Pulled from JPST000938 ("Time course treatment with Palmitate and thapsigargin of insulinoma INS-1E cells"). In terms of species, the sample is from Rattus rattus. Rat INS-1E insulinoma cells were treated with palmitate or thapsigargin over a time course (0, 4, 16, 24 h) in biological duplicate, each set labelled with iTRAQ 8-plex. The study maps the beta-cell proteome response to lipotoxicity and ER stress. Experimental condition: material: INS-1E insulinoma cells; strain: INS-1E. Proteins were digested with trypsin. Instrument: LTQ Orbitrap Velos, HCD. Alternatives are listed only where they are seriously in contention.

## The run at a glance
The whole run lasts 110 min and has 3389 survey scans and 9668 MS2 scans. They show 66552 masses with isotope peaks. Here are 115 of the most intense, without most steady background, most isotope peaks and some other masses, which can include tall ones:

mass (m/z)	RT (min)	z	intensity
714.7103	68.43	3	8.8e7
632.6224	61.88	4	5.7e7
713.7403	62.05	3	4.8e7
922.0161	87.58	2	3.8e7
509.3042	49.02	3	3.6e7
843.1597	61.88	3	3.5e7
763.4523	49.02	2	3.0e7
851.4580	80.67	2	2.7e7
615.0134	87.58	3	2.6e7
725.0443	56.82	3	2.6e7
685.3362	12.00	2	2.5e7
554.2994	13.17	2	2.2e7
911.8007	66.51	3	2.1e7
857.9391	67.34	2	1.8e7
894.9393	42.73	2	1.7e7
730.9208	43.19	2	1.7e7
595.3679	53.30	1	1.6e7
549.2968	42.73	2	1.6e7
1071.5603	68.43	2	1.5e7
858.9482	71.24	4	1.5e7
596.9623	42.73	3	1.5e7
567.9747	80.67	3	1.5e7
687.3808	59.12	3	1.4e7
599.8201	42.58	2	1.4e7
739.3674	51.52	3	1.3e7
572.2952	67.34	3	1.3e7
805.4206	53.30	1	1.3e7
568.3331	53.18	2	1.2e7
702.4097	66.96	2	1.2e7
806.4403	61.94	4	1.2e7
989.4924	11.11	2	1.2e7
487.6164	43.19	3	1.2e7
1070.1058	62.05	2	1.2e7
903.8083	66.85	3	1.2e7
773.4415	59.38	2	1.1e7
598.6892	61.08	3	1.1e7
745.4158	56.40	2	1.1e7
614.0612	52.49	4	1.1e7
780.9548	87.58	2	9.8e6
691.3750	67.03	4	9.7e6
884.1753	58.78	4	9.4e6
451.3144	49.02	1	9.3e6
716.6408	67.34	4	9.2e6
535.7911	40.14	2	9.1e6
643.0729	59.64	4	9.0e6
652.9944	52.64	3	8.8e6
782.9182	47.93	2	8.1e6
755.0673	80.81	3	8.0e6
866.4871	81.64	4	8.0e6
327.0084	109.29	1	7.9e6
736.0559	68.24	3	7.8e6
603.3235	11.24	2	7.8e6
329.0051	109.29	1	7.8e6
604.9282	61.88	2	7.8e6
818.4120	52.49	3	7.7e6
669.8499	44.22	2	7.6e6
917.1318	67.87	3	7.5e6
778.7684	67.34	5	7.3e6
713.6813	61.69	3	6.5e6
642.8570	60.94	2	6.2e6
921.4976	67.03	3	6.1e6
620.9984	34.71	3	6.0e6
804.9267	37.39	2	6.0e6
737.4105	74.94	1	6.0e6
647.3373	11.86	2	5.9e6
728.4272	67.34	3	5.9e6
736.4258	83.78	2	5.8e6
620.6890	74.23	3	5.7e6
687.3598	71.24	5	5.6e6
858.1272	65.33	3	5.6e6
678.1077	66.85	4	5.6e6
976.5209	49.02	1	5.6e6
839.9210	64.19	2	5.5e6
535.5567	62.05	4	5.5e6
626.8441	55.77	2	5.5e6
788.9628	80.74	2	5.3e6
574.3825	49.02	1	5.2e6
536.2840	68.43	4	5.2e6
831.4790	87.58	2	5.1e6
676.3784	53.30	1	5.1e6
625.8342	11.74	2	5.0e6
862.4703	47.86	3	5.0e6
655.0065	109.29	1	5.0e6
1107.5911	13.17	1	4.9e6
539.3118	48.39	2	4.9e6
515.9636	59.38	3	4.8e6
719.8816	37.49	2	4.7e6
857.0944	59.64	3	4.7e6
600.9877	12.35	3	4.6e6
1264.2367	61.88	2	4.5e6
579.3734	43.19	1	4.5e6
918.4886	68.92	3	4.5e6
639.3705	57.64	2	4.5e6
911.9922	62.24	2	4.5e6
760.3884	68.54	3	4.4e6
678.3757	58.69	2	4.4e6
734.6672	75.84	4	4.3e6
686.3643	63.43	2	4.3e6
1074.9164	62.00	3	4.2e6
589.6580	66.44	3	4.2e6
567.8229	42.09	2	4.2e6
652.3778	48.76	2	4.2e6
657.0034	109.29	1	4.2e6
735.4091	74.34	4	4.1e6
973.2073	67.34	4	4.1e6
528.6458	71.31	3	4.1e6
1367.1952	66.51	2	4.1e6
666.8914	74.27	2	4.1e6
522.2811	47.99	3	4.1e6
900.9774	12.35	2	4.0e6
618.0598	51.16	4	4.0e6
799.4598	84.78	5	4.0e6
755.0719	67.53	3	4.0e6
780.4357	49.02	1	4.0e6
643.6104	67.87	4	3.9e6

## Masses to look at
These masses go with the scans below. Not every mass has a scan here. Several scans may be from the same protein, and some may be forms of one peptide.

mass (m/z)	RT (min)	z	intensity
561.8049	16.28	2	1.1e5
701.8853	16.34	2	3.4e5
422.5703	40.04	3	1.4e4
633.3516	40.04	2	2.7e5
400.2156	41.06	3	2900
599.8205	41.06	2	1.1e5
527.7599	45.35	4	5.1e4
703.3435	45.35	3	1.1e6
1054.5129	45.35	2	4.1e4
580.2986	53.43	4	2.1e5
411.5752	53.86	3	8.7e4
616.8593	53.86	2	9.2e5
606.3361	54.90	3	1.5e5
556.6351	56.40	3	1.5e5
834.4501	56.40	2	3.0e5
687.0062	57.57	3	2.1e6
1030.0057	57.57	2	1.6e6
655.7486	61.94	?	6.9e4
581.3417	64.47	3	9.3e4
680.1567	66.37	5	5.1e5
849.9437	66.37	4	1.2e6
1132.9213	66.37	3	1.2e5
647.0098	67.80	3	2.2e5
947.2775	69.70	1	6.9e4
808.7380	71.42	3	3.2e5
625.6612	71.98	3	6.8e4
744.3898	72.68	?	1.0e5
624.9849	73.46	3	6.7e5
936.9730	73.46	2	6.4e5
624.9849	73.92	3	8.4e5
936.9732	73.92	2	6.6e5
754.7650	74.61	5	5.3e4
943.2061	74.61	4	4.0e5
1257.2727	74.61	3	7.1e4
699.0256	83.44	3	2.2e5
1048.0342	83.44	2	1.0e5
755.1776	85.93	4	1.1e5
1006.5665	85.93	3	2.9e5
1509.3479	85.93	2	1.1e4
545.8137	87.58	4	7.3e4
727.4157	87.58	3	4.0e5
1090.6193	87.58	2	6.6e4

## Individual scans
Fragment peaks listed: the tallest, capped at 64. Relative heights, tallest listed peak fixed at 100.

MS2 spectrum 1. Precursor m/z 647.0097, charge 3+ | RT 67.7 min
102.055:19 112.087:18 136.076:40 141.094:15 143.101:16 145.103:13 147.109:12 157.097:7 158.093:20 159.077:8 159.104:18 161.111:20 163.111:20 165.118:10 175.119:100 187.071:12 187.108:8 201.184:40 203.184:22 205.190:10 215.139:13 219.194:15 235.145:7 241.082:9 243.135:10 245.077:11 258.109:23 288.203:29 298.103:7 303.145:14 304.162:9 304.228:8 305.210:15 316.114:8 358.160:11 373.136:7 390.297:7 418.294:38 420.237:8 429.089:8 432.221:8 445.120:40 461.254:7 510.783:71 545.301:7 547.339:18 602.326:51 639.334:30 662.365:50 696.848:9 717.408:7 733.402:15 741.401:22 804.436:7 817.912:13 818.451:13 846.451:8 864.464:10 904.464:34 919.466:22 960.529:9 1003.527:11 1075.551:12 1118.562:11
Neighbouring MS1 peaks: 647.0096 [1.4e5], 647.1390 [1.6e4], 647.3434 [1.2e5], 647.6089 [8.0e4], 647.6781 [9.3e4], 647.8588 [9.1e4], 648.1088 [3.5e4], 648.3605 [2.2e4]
Ion assignments:
175.119,y1
510.783,y8²⁺
602.326,y5
662.365,b3
136.076,Imm-Y
418.294,b1
904.464,y7-NH3
639.334,y11²⁺
258.109,internal QE
741.401,y6-NH3
919.466,b6
158.093,y1-NH3
102.055,Imm-E
547.339,b2
112.087,Imm-R-NH3
305.210,intact tag
733.402,b4
187.071,internal DA
1118.562,y9-NH3
1003.527,y8-NH3
245.077,internal ED
304.162,y2
696.848,y12²⁺
432.221,y3
159.077,internal DA-CO
316.114,internal EDA
390.297,a1
461.254,y7²⁺
545.301,y4
298.103,internal EDA-H2O
804.436,b5
373.136,internal DAAD
Sequences that fit:
#1 (itraq8)-LEDAADVYRGLQER, 99%
Source protein: N(alpha)-acetyltransferase 15, NatA auxiliary subunit (Naa15, D3ZD89, Rattus norvegicus)

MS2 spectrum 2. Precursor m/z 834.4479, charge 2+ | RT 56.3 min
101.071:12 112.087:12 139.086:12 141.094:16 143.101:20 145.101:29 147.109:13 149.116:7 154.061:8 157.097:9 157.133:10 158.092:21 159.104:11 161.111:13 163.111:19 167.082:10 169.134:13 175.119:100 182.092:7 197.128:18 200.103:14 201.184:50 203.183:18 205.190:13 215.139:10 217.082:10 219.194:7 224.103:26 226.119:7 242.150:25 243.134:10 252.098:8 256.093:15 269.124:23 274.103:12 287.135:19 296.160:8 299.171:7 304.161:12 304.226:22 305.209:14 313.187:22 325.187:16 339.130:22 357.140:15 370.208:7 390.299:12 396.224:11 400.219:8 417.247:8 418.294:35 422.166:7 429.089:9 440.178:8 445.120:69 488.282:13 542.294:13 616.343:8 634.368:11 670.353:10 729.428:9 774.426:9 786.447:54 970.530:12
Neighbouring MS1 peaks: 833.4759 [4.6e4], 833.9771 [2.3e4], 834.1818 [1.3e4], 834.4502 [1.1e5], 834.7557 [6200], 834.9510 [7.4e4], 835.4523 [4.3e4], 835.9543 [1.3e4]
Ion assignments:
175.119,y1
418.294,b1
313.187,internal LQA
158.092,y1-NH3
287.135,y2-NH3
256.093,internal TDG-H2O
305.209,intact tag
488.282,y4
274.103,internal TDG
101.071,Imm-Q
390.299,a1
970.530,y9-CH4SO
112.087,Imm-R-NH3
304.161,y2
634.368,b3
729.428,y6
774.426,b5-H2O
616.343,y5
400.219,y3-NH3
417.247,y3
Sequences that fit:
#1 (itraq8)-ITDGTM(ox)LQAIER, 99%
Source protein: Coatomer subunit gamma-2 (Copg2, D4ABY2, Rattus norvegicus)

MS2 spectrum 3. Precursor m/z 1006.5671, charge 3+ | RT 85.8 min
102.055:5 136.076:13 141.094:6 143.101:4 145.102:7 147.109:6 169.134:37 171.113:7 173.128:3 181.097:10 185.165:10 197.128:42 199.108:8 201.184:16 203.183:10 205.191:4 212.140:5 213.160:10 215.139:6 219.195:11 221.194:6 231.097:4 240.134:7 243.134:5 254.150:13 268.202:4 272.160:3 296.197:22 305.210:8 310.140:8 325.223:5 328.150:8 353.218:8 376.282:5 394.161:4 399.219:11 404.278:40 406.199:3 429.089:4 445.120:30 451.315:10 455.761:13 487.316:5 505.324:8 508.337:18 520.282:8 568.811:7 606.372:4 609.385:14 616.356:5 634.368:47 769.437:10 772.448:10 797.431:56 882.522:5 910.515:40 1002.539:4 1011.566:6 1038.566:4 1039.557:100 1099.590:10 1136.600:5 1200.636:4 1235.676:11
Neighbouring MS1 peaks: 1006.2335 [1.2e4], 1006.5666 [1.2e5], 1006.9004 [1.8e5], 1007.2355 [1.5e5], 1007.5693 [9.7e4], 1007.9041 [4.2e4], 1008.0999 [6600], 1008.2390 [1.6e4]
Ion assignments:
1039.557,b6
797.431,b4
634.368,b3
197.128,internal PV
910.515,b5
404.278,b1
169.134,internal PV-CO
296.197,internal PVV
508.337,y2
609.385,y3
254.150,internal LGT-H2O
136.076,Imm-Y
1235.676,b8
451.315,y1
185.165,internal VL-CO
772.448,y4
1099.590,y7
181.097,internal TP-H2O
213.160,internal VL
769.437,a4
505.324,b2
328.150,internal PTE
310.140,internal PTE-H2O
305.210,intact tag
199.108,internal TP
171.113,internal LG
215.139,internal IT
1011.566,a6
243.134,internal LE
102.055,Imm-E
487.316,b2-H2O
376.282,a1
616.356,b3-H2O
1136.600,b7
882.522,a5
606.372,a3
231.097,internal TE
1002.539,y6
1200.636,y8
394.161,internal TEY
406.199,internal EYL
272.160,internal LGT
Sequences that fit:
#1 (itraq8)-VTEYLEPVVLGTVITPTEYTGK(itraq8), 99%
Source protein: Similar to expressed sequence AA407526 isoform a (Predicted) (Guf1, A6JD91, Rattus norvegicus)

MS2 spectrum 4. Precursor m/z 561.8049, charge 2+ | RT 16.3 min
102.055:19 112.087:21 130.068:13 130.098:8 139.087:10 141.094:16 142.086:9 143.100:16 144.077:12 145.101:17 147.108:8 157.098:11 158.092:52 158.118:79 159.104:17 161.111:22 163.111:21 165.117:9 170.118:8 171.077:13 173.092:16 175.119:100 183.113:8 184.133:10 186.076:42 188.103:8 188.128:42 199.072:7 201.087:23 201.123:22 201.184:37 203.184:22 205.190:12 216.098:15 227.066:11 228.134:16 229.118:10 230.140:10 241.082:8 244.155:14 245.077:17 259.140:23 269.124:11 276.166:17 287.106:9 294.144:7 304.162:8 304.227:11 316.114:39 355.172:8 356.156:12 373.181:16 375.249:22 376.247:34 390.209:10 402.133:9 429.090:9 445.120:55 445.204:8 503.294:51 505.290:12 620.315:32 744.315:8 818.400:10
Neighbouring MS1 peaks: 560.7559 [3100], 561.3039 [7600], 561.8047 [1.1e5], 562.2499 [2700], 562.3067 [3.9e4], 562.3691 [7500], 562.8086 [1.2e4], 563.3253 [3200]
Ion assignments:
175.119,y1
158.092,y1-NH3
503.294,y4
376.247,b1
620.315,b3
259.140,y2-NH3
112.087,Imm-R-NH3
102.055,Imm-E
276.166,y2
373.181,y3-NH3
505.290,b2
390.209,y3
Sequences that fit:
#1 (itraq8)-AEDLNTR, 99%
Source protein: Transmembrane emp24 domain-containing protein 7 (Tmed7, D3ZTX0, Rattus norvegicus)

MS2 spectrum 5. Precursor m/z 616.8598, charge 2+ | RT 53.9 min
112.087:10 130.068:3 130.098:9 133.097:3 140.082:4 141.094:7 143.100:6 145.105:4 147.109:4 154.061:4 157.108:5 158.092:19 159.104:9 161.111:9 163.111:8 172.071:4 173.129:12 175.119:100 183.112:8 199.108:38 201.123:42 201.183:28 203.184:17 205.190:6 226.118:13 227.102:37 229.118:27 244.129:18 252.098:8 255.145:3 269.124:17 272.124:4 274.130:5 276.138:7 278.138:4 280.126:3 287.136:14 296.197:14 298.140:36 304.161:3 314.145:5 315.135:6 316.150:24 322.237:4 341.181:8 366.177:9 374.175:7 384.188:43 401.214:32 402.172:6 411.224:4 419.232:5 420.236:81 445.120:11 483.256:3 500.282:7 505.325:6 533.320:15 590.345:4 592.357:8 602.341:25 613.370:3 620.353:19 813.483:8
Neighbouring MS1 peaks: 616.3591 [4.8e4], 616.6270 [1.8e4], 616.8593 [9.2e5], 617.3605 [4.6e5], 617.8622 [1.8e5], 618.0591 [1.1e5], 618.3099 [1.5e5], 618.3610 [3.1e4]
Ion assignments:
175.119,y1
420.236,b1
384.188,y3-NH3
201.123,internal LS
199.108,internal PE-CO
227.102,internal PE
401.214,y3
602.341,b3-H2O
158.092,y1-NH3
620.353,b3
533.320,b2
287.136,y2-NH3
173.129,internal LS-CO
112.087,Imm-R-NH3
813.483,y7
592.357,a3
183.112,internal LS-H2O
500.282,y4
505.325,a2
157.108,y1-H2O
613.370,y5
304.161,y2
483.256,y4-NH3
Sequences that fit:
#1 (itraq8)-DLSLVPER, 99%
Source protein: Tubulin-specific chaperone C (Tbcc, M0R7S2, Rattus norvegicus)

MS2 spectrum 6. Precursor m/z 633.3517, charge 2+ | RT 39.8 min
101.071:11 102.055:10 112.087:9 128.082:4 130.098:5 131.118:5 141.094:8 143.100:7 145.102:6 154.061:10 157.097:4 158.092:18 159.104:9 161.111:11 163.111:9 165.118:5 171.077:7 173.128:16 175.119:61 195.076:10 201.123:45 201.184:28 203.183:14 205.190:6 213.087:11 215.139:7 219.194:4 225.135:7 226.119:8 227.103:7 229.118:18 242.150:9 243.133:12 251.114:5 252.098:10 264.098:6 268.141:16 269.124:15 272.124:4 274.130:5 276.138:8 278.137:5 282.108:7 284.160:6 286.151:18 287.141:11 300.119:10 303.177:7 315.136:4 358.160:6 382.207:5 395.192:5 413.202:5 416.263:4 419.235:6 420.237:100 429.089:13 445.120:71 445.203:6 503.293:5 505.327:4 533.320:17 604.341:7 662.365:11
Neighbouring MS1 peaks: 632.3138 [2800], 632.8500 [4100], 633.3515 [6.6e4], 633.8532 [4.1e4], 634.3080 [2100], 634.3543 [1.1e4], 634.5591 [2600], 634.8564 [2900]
Ion assignments:
420.237,b1
175.119,y1
286.151,y2-NH3
158.092,y1-NH3
533.320,b2
101.071,Imm-Q
662.365,b3
102.055,Imm-E
112.087,Imm-R-NH3
303.177,y2
604.341,y5
503.293,y4
505.327,a2
416.263,y3
Sequences that fit:
#1 (itraq8)-DIETSLQR, 99%
Source protein: Utrophin (Utrn, G3V7L1, Rattus norvegicus)

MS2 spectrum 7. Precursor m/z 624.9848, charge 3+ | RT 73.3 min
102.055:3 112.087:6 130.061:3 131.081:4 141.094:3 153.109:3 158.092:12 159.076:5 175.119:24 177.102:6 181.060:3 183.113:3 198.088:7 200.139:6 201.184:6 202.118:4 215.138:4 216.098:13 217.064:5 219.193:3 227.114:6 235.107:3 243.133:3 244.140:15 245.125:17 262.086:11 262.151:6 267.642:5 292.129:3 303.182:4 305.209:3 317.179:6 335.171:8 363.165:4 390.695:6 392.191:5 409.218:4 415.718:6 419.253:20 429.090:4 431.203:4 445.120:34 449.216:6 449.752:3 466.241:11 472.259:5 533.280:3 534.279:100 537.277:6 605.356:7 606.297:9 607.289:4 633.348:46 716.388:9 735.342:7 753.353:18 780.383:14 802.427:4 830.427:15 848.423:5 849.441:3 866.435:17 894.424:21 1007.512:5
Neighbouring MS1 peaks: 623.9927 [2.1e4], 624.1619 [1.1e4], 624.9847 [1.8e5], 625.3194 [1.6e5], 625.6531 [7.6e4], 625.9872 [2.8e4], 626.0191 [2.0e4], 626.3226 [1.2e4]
Ion assignments:
534.279,b2
633.348,b3
175.119,y1
894.424,b5
419.253,b1
753.353,y7
866.435,y8
245.125,y2-NH3
244.140,y2-H2O
830.427,b5-CH4SO
780.383,b4
216.098,internal SAG
158.092,y1-NH3
466.241,y4
262.086,internal M(ox)N
606.297,y6-H2O
716.388,b4-CH4SO
605.356,a3
735.342,y7-H2O
198.088,internal SAG-H2O
449.216,y4-NH3
537.277,y5
262.151,y2
112.087,Imm-R-NH3
159.076,internal SA
392.191,y3-NH3
848.423,y8-H2O
1007.512,b6
607.289,y6-NH3
215.138,internal LE-CO
409.218,y3
131.081,internal SA-CO
363.165,internal SAGF
292.129,internal GFS
243.133,internal LE
305.209,intact tag
235.107,internal FS
102.055,Imm-E
Sequences that fit:
#1 (itraq8)-NDVM(ox)NLLESAGFSR, 99%
Source protein: Structural maintenance of chromosomes protein 3 (Smc3, P97690, Rattus norvegicus)

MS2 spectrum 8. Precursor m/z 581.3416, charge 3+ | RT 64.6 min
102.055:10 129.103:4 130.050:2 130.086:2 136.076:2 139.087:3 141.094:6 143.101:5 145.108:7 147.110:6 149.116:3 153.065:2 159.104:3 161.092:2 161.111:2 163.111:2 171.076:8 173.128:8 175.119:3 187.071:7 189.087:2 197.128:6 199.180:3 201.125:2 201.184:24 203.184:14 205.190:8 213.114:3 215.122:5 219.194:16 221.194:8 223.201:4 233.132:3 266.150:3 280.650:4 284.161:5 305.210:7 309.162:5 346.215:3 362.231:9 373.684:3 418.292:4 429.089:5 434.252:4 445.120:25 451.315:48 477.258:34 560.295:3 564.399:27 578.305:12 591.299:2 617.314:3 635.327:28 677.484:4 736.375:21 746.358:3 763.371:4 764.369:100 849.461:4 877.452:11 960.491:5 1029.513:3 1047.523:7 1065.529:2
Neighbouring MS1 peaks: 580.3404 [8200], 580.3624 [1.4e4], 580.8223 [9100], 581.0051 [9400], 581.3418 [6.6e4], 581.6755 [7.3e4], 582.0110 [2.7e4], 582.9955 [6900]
Ion assignments:
764.369,b5
451.315,y1
477.258,b2
635.327,b4
564.399,y2
736.375,a5
578.305,b3
877.452,b6
102.055,Imm-E
362.231,b1
171.076,internal TS-H2O
173.128,internal SL-CO
187.071,internal GE
305.210,intact tag
1047.523,b8-H2O
960.491,b7-H2O
677.484,y3
849.461,a6
746.358,b5-H2O
560.295,b3-H2O
617.314,b4-H2O
201.125,internal SL
189.087,internal TS
161.092,internal TS-CO
1065.529,b8
Sequences that fit:
#1 (itraq8)-GDTGEITSLLK(itraq8), 99%
Source protein: Ngfi-A binding protein 2, isoform CRA_a (Nab2, A6HQW5, Rattus norvegicus)

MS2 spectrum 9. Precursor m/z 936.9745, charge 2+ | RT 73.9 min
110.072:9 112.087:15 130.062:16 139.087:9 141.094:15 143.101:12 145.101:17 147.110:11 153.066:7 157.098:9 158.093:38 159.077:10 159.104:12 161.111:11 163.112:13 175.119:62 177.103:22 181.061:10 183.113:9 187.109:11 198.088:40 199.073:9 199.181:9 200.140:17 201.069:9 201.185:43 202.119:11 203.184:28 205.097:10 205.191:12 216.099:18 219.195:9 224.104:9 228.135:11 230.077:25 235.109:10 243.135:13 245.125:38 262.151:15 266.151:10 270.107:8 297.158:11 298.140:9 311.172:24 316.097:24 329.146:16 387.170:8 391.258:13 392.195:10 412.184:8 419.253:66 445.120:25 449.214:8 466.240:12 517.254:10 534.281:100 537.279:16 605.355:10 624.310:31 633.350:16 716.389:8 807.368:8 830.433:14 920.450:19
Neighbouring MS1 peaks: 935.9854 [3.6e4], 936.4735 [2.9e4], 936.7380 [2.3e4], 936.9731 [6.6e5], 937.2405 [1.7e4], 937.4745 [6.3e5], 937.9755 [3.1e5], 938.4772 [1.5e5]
The same neutral mass as scan 7, in a different charge state. The peaks in common include that scan's b1, b2, b3, y1, y2, y4 and y5.
Ion assignments:
534.281,b2
419.253,b1
175.119,y1
198.088,internal SAG-H2O
158.093,y1-NH3
245.125,y2-NH3
624.310,y6
216.099,internal SAG
633.350,b3
537.279,y5
112.087,Imm-R-NH3
262.151,y2
830.433,b5-CH4SO
391.258,a1
466.240,y4
605.355,a3
517.254,b2-NH3
392.195,y3-NH3
449.214,y4-NH3
716.389,b4-CH4SO
Sequences that fit:
#1 (itraq8)-NDVM(ox)NLLESAGFSR, 99%
Source protein: Structural maintenance of chromosomes protein 3 (Smc3, P97690, Rattus norvegicus)

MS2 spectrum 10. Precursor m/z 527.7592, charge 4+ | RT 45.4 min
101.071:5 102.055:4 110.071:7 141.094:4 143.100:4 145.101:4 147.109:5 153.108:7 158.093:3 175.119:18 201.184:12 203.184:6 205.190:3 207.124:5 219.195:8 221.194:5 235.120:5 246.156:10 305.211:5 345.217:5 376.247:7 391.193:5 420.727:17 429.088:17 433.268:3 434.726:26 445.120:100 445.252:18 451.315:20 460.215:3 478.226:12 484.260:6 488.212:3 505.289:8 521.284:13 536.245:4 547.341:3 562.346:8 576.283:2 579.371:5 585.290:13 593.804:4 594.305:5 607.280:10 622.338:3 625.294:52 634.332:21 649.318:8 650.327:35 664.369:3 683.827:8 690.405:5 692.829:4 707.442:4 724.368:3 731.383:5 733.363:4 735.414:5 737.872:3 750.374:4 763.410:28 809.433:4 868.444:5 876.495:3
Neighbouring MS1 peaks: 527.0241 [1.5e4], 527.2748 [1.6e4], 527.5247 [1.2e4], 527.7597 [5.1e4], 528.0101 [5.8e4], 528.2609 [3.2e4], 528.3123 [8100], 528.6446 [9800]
Ion assignments:
625.294,y5
434.726,b5²⁺
634.332,b3
175.119,y1
585.290,b8²⁺
478.226,y4
607.280,y5-H2O
683.827,b10-H2O²⁺
649.318,b9²⁺
505.289,b2
376.247,b1
110.071,Imm-H
484.260,b6²⁺
731.383,b4
101.071,Imm-Q
305.211,intact tag
391.193,y3
868.444,b5
102.055,Imm-E
733.363,b11-H2O²⁺
536.245,internal PHVSD
692.829,b10²⁺
460.215,y4-H2O
158.093,y1-NH3
724.368,y6
576.283,b8-H2O²⁺
Sequences that fit:
#1 (itraq8)-AEEPHVSDQSVFSSER, 99%
Source protein: Solute carrier family 25 member 3 (Tmpo, A0A8I6AFR4, Rattus norvegicus)

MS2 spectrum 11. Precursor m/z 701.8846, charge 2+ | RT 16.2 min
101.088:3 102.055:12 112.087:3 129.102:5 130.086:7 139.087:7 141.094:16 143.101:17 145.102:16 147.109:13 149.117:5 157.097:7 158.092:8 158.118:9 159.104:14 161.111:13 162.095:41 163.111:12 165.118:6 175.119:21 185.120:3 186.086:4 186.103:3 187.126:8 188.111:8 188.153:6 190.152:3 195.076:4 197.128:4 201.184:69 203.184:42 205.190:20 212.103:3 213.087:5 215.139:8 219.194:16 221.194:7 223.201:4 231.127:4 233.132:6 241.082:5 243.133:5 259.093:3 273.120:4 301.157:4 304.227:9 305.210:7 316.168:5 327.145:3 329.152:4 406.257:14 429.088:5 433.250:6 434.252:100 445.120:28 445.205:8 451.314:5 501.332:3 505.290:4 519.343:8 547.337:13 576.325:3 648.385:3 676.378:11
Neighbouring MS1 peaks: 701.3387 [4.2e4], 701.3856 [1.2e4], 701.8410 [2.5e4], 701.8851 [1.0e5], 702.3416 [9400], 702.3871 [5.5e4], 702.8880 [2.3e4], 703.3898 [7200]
Ion assignments: none made
Sequences that fit: unassigned

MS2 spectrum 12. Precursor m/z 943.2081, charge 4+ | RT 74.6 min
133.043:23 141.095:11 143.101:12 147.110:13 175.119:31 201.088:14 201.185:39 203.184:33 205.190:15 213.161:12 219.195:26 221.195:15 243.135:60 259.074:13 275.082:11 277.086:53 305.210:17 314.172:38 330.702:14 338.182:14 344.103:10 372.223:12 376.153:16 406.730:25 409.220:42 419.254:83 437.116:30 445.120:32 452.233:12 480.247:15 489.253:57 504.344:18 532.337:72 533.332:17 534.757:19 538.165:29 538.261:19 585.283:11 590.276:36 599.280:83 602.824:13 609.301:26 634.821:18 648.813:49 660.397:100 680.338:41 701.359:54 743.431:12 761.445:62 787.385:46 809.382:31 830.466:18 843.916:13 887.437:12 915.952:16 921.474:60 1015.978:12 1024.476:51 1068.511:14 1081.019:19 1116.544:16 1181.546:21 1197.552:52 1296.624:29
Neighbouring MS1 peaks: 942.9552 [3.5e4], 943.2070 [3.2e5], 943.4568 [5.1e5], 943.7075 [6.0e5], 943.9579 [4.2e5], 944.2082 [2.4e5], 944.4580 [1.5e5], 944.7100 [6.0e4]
Ion assignments:
660.397,b3
419.254,b1
532.337,b2
761.445,b4
243.135,internal LE
921.474,b5
701.359,y9²⁺
277.086,internal M(ox)E
1197.552,b7
1024.476,y16²⁺
787.385,y11²⁺
409.220,y3
680.338,y6
314.172,internal LEA
175.119,y1
809.382,y7
437.116,internal C(cam)M(ox)E
1296.624,b8
538.165,internal TC(cam)M(ox)E
609.301,y5
133.043,Imm-C(cam)
1081.019,y17²⁺
538.261,y4
504.344,a2
305.210,intact tag
533.332,b2 isotope
376.153,internal M(ox)EV
915.952,y14²⁺
1116.544,y18²⁺
1068.511,b6
201.088,internal EA
338.182,y2
259.074,internal M(ox)E-H2O
843.916,y12²⁺
743.431,b4-H2O
213.161,internal VL
887.437,y13²⁺
275.082,internal C(cam)GG
Sequences that fit:
#1 (itraq8)-NLQTC(cam)M(ox)EVLEALC(cam)GGSLGDC(cam)K(itraq8)EAAEAYR, 99%
Source protein: N(alpha)-acetyltransferase 15, NatA auxiliary subunit (Naa15, D3ZD89, Rattus norvegicus)

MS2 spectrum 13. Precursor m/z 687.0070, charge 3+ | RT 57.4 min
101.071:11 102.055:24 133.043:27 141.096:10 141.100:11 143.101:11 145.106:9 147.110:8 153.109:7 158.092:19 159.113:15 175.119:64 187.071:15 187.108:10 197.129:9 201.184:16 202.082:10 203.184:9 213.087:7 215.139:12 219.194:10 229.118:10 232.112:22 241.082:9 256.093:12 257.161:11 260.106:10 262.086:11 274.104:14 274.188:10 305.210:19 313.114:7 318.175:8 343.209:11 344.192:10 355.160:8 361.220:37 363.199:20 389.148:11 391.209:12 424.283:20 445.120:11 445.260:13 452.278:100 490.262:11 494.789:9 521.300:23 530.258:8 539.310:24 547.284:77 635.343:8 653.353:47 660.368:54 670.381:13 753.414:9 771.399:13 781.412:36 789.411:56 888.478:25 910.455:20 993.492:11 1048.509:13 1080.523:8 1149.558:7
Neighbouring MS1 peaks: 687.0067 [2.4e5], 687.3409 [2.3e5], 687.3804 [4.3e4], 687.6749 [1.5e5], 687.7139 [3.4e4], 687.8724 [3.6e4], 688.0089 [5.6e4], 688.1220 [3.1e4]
Ion assignments:
452.278,b1
547.284,y5
175.119,y1
789.411,y7
660.368,y6
653.353,b3
361.220,y3
781.412,b4
133.043,Imm-C(cam)
888.478,y8
102.055,Imm-E
539.310,b2
521.300,b2-H2O
232.112,internal C(cam)V-CO
910.455,b5
424.283,a1
305.210,intact tag
158.092,y1-NH3
187.071,internal GE
159.113,internal SV-CO
274.104,internal GES
1048.509,y9
771.399,y7-H2O
256.093,internal GES-H2O
389.148,internal C(cam)VE
257.161,y2-NH3
490.262,y4
262.086,internal TC(cam)
343.209,y3-H2O
993.492,b6-H2O
101.071,Imm-Q
202.082,internal SN
344.192,y3-NH3
260.106,internal C(cam)V
187.108,internal SV
229.118,internal VE
274.188,y2
753.414,a4
635.343,b3-H2O
530.258,y5-NH3
1149.558,y10
Sequences that fit:
#1 (itraq8)-FSNQETC(cam)VEIGESVR, 99%
Source protein: Ribose-phosphate pyrophosphokinase 1 (Prps1, P60892, Rattus norvegicus)

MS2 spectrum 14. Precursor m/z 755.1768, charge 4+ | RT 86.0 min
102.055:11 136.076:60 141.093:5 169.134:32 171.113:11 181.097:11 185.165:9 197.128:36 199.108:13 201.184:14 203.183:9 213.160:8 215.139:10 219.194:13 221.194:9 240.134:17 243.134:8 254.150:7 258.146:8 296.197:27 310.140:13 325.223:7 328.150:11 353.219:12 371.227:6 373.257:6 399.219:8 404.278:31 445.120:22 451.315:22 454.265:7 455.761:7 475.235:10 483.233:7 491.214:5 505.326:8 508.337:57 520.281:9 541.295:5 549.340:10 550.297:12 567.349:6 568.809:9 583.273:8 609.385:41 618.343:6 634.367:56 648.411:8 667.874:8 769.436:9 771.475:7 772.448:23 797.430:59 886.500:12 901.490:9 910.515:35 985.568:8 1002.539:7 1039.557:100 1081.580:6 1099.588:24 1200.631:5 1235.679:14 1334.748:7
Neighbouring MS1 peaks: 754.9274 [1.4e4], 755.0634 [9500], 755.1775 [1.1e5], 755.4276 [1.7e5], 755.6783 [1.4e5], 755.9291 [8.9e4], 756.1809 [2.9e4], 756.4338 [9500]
Same neutral mass as scan 3, in a different charge state and at about the same time. The peaks in common include that scan's b8, y1, y2, y3, y4, y6, y7 and y8.
Ion assignments:
1039.557,b6
136.076,Imm-Y
797.430,b4
508.337,y2
634.367,b3
609.385,y3
197.128,internal PV
910.515,b5
169.134,internal PV-CO
404.278,b1
296.197,internal PVV
1099.588,y7
772.448,y4
451.315,y1
240.134,internal GTV-H2O
1235.679,b8
310.140,internal PTE-H2O
199.108,internal TP
550.297,y7²⁺
328.150,internal PTE
181.097,internal TP-H2O
102.055,Imm-E
171.113,internal LG
215.139,internal IT
901.490,y5
769.436,a4
185.165,internal VL-CO
243.134,internal LE
505.326,b2
213.160,internal VL
258.146,internal GTV
1002.539,y6
1334.748,b9
1081.580,y7-H2O
567.349,internal PVVLGT
371.227,internal VLGT
541.295,y7-H2O²⁺
1200.631,y8
491.214,internal PTEY
Sequences that fit:
#1 (itraq8)-VTEYLEPVVLGTVITPTEYTGK(itraq8), 99%
Source protein: Similar to expressed sequence AA407526 isoform a (Predicted) (Guf1, A6JD91, Rattus norvegicus)

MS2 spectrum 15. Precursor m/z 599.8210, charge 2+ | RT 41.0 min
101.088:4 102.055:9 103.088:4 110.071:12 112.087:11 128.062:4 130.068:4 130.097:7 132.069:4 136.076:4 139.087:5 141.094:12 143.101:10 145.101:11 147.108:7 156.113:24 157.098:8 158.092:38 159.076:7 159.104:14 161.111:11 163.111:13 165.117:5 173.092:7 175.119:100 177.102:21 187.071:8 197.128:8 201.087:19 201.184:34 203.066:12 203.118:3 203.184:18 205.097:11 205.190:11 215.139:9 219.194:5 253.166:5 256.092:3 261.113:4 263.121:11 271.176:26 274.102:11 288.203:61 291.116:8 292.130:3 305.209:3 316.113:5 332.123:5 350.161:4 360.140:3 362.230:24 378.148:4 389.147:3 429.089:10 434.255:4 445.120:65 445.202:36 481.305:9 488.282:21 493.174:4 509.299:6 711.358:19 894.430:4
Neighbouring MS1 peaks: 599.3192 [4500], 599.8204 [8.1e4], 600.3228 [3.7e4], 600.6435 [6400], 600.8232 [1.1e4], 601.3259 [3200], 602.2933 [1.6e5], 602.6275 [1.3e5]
Ion assignments:
175.119,y1
288.203,y2
158.092,y1-NH3
271.176,y2-NH3
362.230,b1
488.282,y4
711.358,b4
112.087,Imm-R-NH3
274.102,internal SDA
102.055,Imm-E
481.305,a2
509.299,b2
316.113,internal DAE
256.092,internal SDA-H2O
305.209,intact tag
Sequences that fit:
#1 (itraq8)-GFSDAEIR, 99%
Source protein: Chromodomain helicase DNA binding protein 1 (Predicted) (Chd1, A6KB55, Rattus norvegicus)

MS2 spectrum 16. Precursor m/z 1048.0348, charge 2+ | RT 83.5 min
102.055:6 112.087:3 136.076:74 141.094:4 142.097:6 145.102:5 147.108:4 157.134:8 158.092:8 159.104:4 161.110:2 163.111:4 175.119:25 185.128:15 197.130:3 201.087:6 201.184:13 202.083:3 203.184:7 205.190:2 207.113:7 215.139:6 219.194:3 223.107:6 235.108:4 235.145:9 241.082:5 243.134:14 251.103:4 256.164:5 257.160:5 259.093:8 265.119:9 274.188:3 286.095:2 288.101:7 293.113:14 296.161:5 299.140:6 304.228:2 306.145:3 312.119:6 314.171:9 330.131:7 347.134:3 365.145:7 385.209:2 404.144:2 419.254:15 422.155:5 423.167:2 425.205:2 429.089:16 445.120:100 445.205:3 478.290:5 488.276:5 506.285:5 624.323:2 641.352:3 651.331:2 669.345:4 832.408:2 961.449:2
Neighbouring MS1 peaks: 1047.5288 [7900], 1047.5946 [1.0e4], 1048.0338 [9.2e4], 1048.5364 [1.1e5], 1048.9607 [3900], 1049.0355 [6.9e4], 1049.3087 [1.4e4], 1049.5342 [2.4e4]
Ion assignments:
136.076,Imm-Y
175.119,y1
419.254,b1
314.171,internal EAL
158.092,y1-NH3
330.131,internal EEA
102.055,Imm-E
312.119,internal EEA-H2O
506.285,b2
256.164,internal LAA
488.276,b2-H2O
478.290,a2
257.160,y2-NH3
296.161,internal EAL-H2O
422.155,internal YEE
669.345,b3
112.087,Imm-R-NH3
306.145,internal AAY
641.352,a3
274.188,y2
651.331,b3-H2O
961.449,b5
385.209,internal ELAA
404.144,internal YEE-H2O
832.408,b4
Sequences that fit:
#1 (itraq8)-NSYYEEALELAAYVR, 99%
Source protein: Conserved oligomeric Golgi complex subunit 8 (Cog8, A6IYY8, Rattus norvegicus)

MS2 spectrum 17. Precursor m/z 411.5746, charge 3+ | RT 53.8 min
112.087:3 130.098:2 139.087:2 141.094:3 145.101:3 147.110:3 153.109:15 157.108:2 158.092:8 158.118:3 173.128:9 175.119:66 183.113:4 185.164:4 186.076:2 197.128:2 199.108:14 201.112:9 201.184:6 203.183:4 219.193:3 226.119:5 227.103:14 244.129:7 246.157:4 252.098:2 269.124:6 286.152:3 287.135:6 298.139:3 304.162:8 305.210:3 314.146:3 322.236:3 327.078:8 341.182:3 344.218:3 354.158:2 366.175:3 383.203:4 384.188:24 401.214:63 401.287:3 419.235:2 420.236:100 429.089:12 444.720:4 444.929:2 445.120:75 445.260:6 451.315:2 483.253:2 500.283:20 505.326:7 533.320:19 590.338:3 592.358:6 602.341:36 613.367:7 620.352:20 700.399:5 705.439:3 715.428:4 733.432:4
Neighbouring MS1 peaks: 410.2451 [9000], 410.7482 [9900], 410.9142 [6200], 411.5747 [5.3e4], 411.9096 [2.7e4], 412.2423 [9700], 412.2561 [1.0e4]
The same neutral mass as scan 5, in a different charge state and at about the same time. The peaks in common include that scan's b1, b2, b3, y1, y2, y3, y4 and y5.
Ion assignments:
420.236,b1
175.119,y1
401.214,y3
602.341,b3-H2O
384.188,y3-NH3
620.352,b3
500.283,y4
533.320,b2
227.103,internal PE
199.108,internal PE-CO
201.112,y3²⁺
158.092,y1-NH3
304.162,y2
613.367,y5
505.326,a2
592.358,a3
287.135,y2-NH3
700.399,y6
733.432,b4
383.203,y3-H2O
715.428,b4-H2O
112.087,Imm-R-NH3
705.439,a4
305.210,intact tag
286.152,y2-H2O
157.108,y1-H2O
197.128,internal VP
483.253,y4-NH3
Sequences that fit:
#1 (itraq8)-DLSLVPER, 99%
Source protein: Tubulin-specific chaperone C (Tbcc, M0R7S2, Rattus norvegicus)

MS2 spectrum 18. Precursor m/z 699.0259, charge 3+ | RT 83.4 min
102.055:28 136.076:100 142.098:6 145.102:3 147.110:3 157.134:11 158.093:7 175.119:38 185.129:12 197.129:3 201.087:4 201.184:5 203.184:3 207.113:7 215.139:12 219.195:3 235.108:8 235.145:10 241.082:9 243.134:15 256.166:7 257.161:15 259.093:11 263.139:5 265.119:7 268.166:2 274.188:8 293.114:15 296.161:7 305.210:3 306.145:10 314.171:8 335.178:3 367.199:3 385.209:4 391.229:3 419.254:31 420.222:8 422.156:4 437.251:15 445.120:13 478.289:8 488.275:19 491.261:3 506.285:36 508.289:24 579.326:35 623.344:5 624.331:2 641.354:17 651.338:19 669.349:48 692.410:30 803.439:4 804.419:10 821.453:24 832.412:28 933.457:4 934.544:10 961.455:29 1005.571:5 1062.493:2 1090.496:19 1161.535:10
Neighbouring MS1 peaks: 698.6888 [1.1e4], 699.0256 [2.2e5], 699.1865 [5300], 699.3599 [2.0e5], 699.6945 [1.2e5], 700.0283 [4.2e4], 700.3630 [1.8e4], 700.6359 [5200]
Same neutral mass as scan 16, in a different charge state and at about the same time. The peaks in common include scan 16's b1, b2, b3, b4, b5, y1 and y2.
Ion assignments:
136.076,Imm-Y
669.349,b3
175.119,y1
506.285,b2
579.326,y5
419.254,b1
692.410,y6
961.455,b5
102.055,Imm-E
832.412,b4
508.289,y4
821.453,y7
651.338,b3-H2O
488.275,b2-H2O
1090.496,b6
641.354,a3
243.134,internal LE
437.251,y3
257.161,y2-NH3
293.114,internal YE
185.129,internal AL
215.139,internal LE-CO
259.093,internal EE
157.134,internal AL-CO
235.145,internal YV-CO
306.145,internal AAY
804.419,y7-NH3
1161.535,b7
934.544,y8
241.082,internal EE-H2O
274.188,y2
420.222,y3-NH3
478.289,a2
235.108,internal AY
314.171,internal EAL
158.093,y1-NH3
256.166,internal LAA
265.119,internal YE-CO
296.161,internal EAL-H2O
207.113,internal AY-CO
1005.571,y9
263.139,internal YV
422.156,internal YEE
803.439,y7-H2O
933.457,a5
201.087,internal EA
385.209,internal ELAA
491.261,y4-NH3
305.210,intact tag
1062.493,a6
Sequences that fit:
#1 (itraq8)-NSYYEEALELAAYVR, 99%
Source protein: Conserved oligomeric Golgi complex subunit 8 (Cog8, A6IYY8, Rattus norvegicus)

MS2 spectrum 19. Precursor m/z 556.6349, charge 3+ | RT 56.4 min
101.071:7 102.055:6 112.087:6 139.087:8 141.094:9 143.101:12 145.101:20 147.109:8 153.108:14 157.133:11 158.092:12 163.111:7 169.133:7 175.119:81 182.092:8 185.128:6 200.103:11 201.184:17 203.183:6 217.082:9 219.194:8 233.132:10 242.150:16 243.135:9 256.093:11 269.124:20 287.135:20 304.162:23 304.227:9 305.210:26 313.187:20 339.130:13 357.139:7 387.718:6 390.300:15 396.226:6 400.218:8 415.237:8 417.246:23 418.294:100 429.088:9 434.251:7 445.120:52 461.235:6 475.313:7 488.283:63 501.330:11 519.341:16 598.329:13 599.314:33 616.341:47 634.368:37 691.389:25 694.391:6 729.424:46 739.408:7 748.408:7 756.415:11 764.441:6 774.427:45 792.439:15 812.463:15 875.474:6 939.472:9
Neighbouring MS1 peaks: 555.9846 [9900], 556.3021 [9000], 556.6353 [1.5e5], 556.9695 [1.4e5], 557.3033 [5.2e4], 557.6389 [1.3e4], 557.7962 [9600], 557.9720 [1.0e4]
The same neutral mass as scan 2, in a different charge state and at about the same time. Shared peaks include that scan's b1, b3, y1, y2, y3, y4, y5 and y6.
Ion assignments:
418.294,b1
175.119,y1
488.283,y4
616.341,y5
729.424,y6
774.427,b5-H2O
634.368,b3
599.314,y5-NH3
305.210,intact tag
691.389,b4
304.162,y2
417.246,y3
313.187,internal LQA
287.135,y2-NH3
519.341,b2
242.150,internal LQ
812.463,y7-CH4SO
390.300,a1
792.439,b5
598.329,y5-H2O
158.092,y1-NH3
200.103,internal QA
501.330,b2-H2O
157.133,internal AI-CO
939.472,b6
243.135,internal IE
217.082,internal TD
400.218,y3-NH3
101.071,Imm-Q
185.128,internal AI
112.087,Imm-R-NH3
875.474,b6-CH4SO
102.055,Imm-E
764.441,a5
Sequences that fit:
#1 (itraq8)-ITDGTM(ox)LQAIER, 99%
Source protein: Coatomer subunit gamma-2 (Copg2, D4ABY2, Rattus norvegicus)

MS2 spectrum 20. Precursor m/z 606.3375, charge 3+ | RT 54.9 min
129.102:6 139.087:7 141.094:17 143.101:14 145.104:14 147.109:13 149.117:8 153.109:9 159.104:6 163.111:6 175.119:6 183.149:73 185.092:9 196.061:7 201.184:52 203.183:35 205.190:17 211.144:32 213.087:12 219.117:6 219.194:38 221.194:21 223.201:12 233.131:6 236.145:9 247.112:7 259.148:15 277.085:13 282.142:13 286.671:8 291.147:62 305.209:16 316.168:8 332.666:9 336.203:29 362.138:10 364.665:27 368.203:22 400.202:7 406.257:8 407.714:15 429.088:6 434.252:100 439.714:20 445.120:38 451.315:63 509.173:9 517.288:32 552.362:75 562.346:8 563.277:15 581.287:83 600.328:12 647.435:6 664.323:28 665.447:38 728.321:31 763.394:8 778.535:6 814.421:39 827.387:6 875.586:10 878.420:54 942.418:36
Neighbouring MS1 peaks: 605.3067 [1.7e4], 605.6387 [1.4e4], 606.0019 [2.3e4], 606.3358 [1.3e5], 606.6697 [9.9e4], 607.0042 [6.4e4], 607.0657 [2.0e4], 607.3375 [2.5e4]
Ion assignments:
434.252,b1
581.287,b2
552.362,y2
451.315,y1
878.420,b5-CH4SO
665.447,y3
942.418,b5
517.288,b2-CH4SO
728.321,b3
664.323,b3-CH4SO
305.209,intact tag
563.277,b2-H2O
600.328,p-H2O³⁺
875.586,y5
362.138,internal M(ox)VD
509.173,internal M(ox)M(ox)VD
763.394,b4-CH4SO
406.257,a1
647.435,y3-H2O
827.387,b4
778.535,y4
Sequences that fit:
#1 (itraq8)-EM(ox)M(ox)VDPLLTK(itraq8), 99%
Source protein: Probable ATP-dependent RNA helicase DHX35 (Dhx35, A0A0G2JTM6, Rattus norvegicus)

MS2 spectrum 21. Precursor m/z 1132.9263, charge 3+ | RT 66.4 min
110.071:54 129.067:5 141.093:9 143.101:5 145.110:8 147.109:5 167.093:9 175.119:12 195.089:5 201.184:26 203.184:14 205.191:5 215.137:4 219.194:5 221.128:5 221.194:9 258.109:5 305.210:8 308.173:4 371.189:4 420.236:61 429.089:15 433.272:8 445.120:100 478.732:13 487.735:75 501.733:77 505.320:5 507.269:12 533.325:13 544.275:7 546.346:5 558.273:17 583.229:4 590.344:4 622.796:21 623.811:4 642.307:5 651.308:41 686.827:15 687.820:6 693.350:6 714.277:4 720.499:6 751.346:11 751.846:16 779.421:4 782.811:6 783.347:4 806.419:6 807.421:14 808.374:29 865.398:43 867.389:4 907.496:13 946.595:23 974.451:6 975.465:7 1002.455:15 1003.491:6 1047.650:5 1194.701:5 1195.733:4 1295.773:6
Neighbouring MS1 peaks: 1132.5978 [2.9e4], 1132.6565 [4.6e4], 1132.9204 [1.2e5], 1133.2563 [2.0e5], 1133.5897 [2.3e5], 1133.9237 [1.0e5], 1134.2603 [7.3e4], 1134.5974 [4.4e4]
Ion assignments:
501.733,b6²⁺
420.236,b1
110.071,Imm-H
865.398,b5
651.308,b9²⁺
808.374,b4
946.595,y5
622.796,b8²⁺
558.273,b7²⁺
751.846,b11²⁺ isotope
686.827,b10²⁺
1002.455,b6
533.325,b2
175.119,y1
751.346,b11²⁺
167.093,internal GH-CO
305.210,intact tag
975.465,a6 isotope
693.350,b3
974.451,a6
720.499,y3
1295.773,y8
642.307,b9-H2O²⁺
1194.701,y7
505.320,a2
1047.650,y6
258.109,internal EGA
195.089,internal GH
129.067,internal GA
371.189,internal LEGA
215.137,internal IT
308.173,internal GHL
Sequences that fit:
#1 (itraq8)-DLC(cam)DGHLEGAEIGSTEITFTPEK(itraq8)IR, 99%
Source protein: RNA 3'-terminal phosphate cyclase (Rtca, A0A8I6AF49, Rattus norvegicus)

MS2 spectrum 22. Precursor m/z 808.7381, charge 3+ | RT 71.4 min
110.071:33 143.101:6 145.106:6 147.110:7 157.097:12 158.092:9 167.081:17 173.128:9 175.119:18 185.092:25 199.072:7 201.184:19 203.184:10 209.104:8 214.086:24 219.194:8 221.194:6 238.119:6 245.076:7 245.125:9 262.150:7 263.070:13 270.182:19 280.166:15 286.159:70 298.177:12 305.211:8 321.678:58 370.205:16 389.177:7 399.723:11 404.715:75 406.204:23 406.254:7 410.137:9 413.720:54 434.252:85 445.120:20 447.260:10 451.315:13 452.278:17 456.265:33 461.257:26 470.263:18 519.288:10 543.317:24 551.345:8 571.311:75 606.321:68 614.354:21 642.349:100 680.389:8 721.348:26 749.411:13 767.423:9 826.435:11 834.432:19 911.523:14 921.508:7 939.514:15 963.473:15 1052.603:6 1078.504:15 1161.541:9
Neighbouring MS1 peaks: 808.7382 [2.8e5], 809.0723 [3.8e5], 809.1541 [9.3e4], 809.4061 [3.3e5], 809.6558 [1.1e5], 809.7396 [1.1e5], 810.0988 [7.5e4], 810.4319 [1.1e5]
Ion assignments:
642.349,b3
434.252,b1
571.311,b2
404.715,b5-H2O²⁺
286.159,b2²⁺
606.321,y6
321.678,b3²⁺
413.720,b5²⁺
110.071,Imm-H
461.257,b6-H2O²⁺
721.348,y7
185.092,internal PS
543.317,a2
406.204,y4
614.354,a3
834.432,y8
175.119,y1
470.263,b6²⁺
167.081,internal PS-H2O
370.205,b4²⁺
1078.504,y10
939.514,b6
280.166,internal PSI-H2O
963.473,y9
911.523,a6
263.070,internal M(ox)D
157.097,internal PS-CO
298.177,internal PSI
826.435,b5
519.288,y5
158.092,y1-NH3
1161.541,y11-CH4SO
410.137,internal FM(ox)D
245.125,y2-NH3
209.104,internal HA
305.211,intact tag
389.177,y4-NH3
262.150,y2
245.076,internal DE
921.508,b6-H2O
1052.603,b7
Sequences that fit:
#1 (itraq8)-EHAPSIIFM(ox)DEIDSIGSSR, 99%
Source protein: 26S proteasome regulatory subunit 8 (Psmc5, P62198, Rattus norvegicus)

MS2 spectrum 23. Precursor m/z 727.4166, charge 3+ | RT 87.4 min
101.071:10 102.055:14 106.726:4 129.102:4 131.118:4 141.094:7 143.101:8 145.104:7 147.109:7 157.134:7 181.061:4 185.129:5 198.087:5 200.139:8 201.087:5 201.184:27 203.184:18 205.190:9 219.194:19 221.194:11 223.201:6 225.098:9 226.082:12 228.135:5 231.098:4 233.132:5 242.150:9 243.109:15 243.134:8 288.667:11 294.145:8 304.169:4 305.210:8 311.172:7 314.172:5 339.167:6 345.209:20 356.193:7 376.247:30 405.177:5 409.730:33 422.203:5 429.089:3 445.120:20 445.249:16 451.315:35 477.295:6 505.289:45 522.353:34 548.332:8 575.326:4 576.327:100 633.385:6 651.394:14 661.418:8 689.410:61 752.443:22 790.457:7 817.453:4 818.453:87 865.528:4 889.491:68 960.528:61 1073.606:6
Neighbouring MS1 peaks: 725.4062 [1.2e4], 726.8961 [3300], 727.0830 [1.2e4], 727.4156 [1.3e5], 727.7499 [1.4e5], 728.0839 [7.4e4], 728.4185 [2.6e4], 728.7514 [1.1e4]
Ion assignments:
576.327,b3
818.453,b5
889.491,b6
960.528,b7
689.410,b4
505.289,b2
451.315,y1
522.353,y2
376.247,b1
752.443,y4
243.109,internal QN
102.055,Imm-E
651.394,y3
101.071,Imm-Q
242.150,internal IQ
305.210,intact tag
243.134,internal LE
200.139,internal NL-CO
548.332,a3
661.418,a4
356.193,internal IQN
790.457,a5
157.134,internal AL-CO
1073.606,b8
477.295,a2
633.385,y3-H2O
185.129,internal AL
228.135,internal NL
201.087,internal EA
314.172,internal EAL
231.098,internal TE
865.528,y5
Sequences that fit:
#1 (itraq8)-AEALEAAIQNLTEAK(itraq8), 99%
Source protein: Anaphase-promoting complex subunit 5 (Anapc5, A1L1K3, Rattus norvegicus)

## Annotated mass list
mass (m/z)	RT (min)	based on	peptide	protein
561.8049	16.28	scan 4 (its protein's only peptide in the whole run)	(itraq8)-AEDLNTR	Tmed7 (rests on one peptide)
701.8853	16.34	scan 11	no label	-
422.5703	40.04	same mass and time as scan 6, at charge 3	(itraq8)-DIETSLQR	Utrn
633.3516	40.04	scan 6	(itraq8)-DIETSLQR	Utrn
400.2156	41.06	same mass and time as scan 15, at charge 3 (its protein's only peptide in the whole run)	(itraq8)-GFSDAEIR	Chd1 (rests on one peptide)
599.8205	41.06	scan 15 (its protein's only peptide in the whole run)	(itraq8)-GFSDAEIR	Chd1 (rests on one peptide)
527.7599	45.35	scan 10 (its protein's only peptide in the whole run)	(itraq8)-AEEPHVSDQSVFSSER	Tmpo (rests on one peptide)
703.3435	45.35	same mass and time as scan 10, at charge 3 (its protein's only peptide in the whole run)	(itraq8)-AEEPHVSDQSVFSSER	Tmpo (rests on one peptide)
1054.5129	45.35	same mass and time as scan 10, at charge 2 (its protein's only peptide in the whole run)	(itraq8)-AEEPHVSDQSVFSSER	Tmpo (rests on one peptide)
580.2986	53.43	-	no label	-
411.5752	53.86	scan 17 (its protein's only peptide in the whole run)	(itraq8)-DLSLVPER	Tbcc (rests on one peptide)
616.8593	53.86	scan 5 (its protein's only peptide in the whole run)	(itraq8)-DLSLVPER	Tbcc (rests on one peptide)
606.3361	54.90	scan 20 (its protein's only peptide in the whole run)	(itraq8)-EM(ox)M(ox)VDPLLTK(itraq8)	Dhx35 (rests on one peptide)
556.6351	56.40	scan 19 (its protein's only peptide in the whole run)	(itraq8)-ITDGTM(ox)LQAIER	Copg2 (rests on one peptide)
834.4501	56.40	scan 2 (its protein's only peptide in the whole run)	(itraq8)-ITDGTM(ox)LQAIER	Copg2 (rests on one peptide)
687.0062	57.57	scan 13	(itraq8)-FSNQETC(cam)VEIGESVR	Prps1
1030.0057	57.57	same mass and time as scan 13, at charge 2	(itraq8)-FSNQETC(cam)VEIGESVR	Prps1
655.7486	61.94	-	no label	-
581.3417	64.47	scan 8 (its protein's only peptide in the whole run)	(itraq8)-GDTGEITSLLK(itraq8)	Nab2 (rests on one peptide)
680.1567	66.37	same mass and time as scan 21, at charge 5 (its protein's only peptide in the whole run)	(itraq8)-DLC(cam)DGHLEGAEIGSTEITFTPEK(itraq8)IR	Rtca (rests on one peptide)
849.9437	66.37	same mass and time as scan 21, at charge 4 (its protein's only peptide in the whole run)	(itraq8)-DLC(cam)DGHLEGAEIGSTEITFTPEK(itraq8)IR	Rtca (rests on one peptide)
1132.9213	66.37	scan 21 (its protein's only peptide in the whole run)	(itraq8)-DLC(cam)DGHLEGAEIGSTEITFTPEK(itraq8)IR	Rtca (rests on one peptide)
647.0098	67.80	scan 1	(itraq8)-LEDAADVYRGLQER	Naa15
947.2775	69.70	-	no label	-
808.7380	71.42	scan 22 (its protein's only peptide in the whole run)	(itraq8)-EHAPSIIFM(ox)DEIDSIGSSR	Psmc5 (rests on one peptide)
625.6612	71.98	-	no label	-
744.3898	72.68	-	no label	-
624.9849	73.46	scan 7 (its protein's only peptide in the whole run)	(itraq8)-NDVM(ox)NLLESAGFSR	Smc3 (rests on one peptide)
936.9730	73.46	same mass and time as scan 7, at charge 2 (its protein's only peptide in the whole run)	(itraq8)-NDVM(ox)NLLESAGFSR	Smc3 (rests on one peptide)
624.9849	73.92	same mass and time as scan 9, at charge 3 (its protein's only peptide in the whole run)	(itraq8)-NDVM(ox)NLLESAGFSR	Smc3 (rests on one peptide)
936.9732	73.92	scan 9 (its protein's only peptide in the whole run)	(itraq8)-NDVM(ox)NLLESAGFSR	Smc3 (rests on one peptide)
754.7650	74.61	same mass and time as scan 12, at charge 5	(itraq8)-NLQTC(cam)M(ox)EVLEALC(cam)GGSLGDC(cam)K(itraq8)EAAEAYR	Naa15
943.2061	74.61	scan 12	(itraq8)-NLQTC(cam)M(ox)EVLEALC(cam)GGSLGDC(cam)K(itraq8)EAAEAYR	Naa15
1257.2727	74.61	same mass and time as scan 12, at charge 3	(itraq8)-NLQTC(cam)M(ox)EVLEALC(cam)GGSLGDC(cam)K(itraq8)EAAEAYR	Naa15
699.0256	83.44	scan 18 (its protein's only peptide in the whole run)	(itraq8)-NSYYEEALELAAYVR	Cog8 (rests on one peptide)
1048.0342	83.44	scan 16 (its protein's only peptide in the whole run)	(itraq8)-NSYYEEALELAAYVR	Cog8 (rests on one peptide)
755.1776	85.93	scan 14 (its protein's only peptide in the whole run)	(itraq8)-VTEYLEPVVLGTVITPTEYTGK(itraq8)	Guf1 (rests on one peptide)
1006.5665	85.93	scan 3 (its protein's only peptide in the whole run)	(itraq8)-VTEYLEPVVLGTVITPTEYTGK(itraq8)	Guf1 (rests on one peptide)
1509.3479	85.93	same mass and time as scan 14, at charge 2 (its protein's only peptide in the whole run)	(itraq8)-VTEYLEPVVLGTVITPTEYTGK(itraq8)	Guf1 (rests on one peptide)
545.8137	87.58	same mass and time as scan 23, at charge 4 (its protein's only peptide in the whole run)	(itraq8)-AEALEAAIQNLTEAK(itraq8)	Anapc5 (rests on one peptide)
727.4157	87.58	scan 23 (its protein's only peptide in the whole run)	(itraq8)-AEALEAAIQNLTEAK(itraq8)	Anapc5 (rests on one peptide)
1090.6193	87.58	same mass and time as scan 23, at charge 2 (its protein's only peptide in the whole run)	(itraq8)-AEALEAAIQNLTEAK(itraq8)	Anapc5 (rests on one peptide)

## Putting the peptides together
- Scans 1 and 12: 2 peptides of N(alpha)-acetyltransferase 15, NatA auxiliary subunit (Naa15, D3ZD89, Rattus norvegicus). These scans cover residues 240-253 and 797-824 of its 865 residues.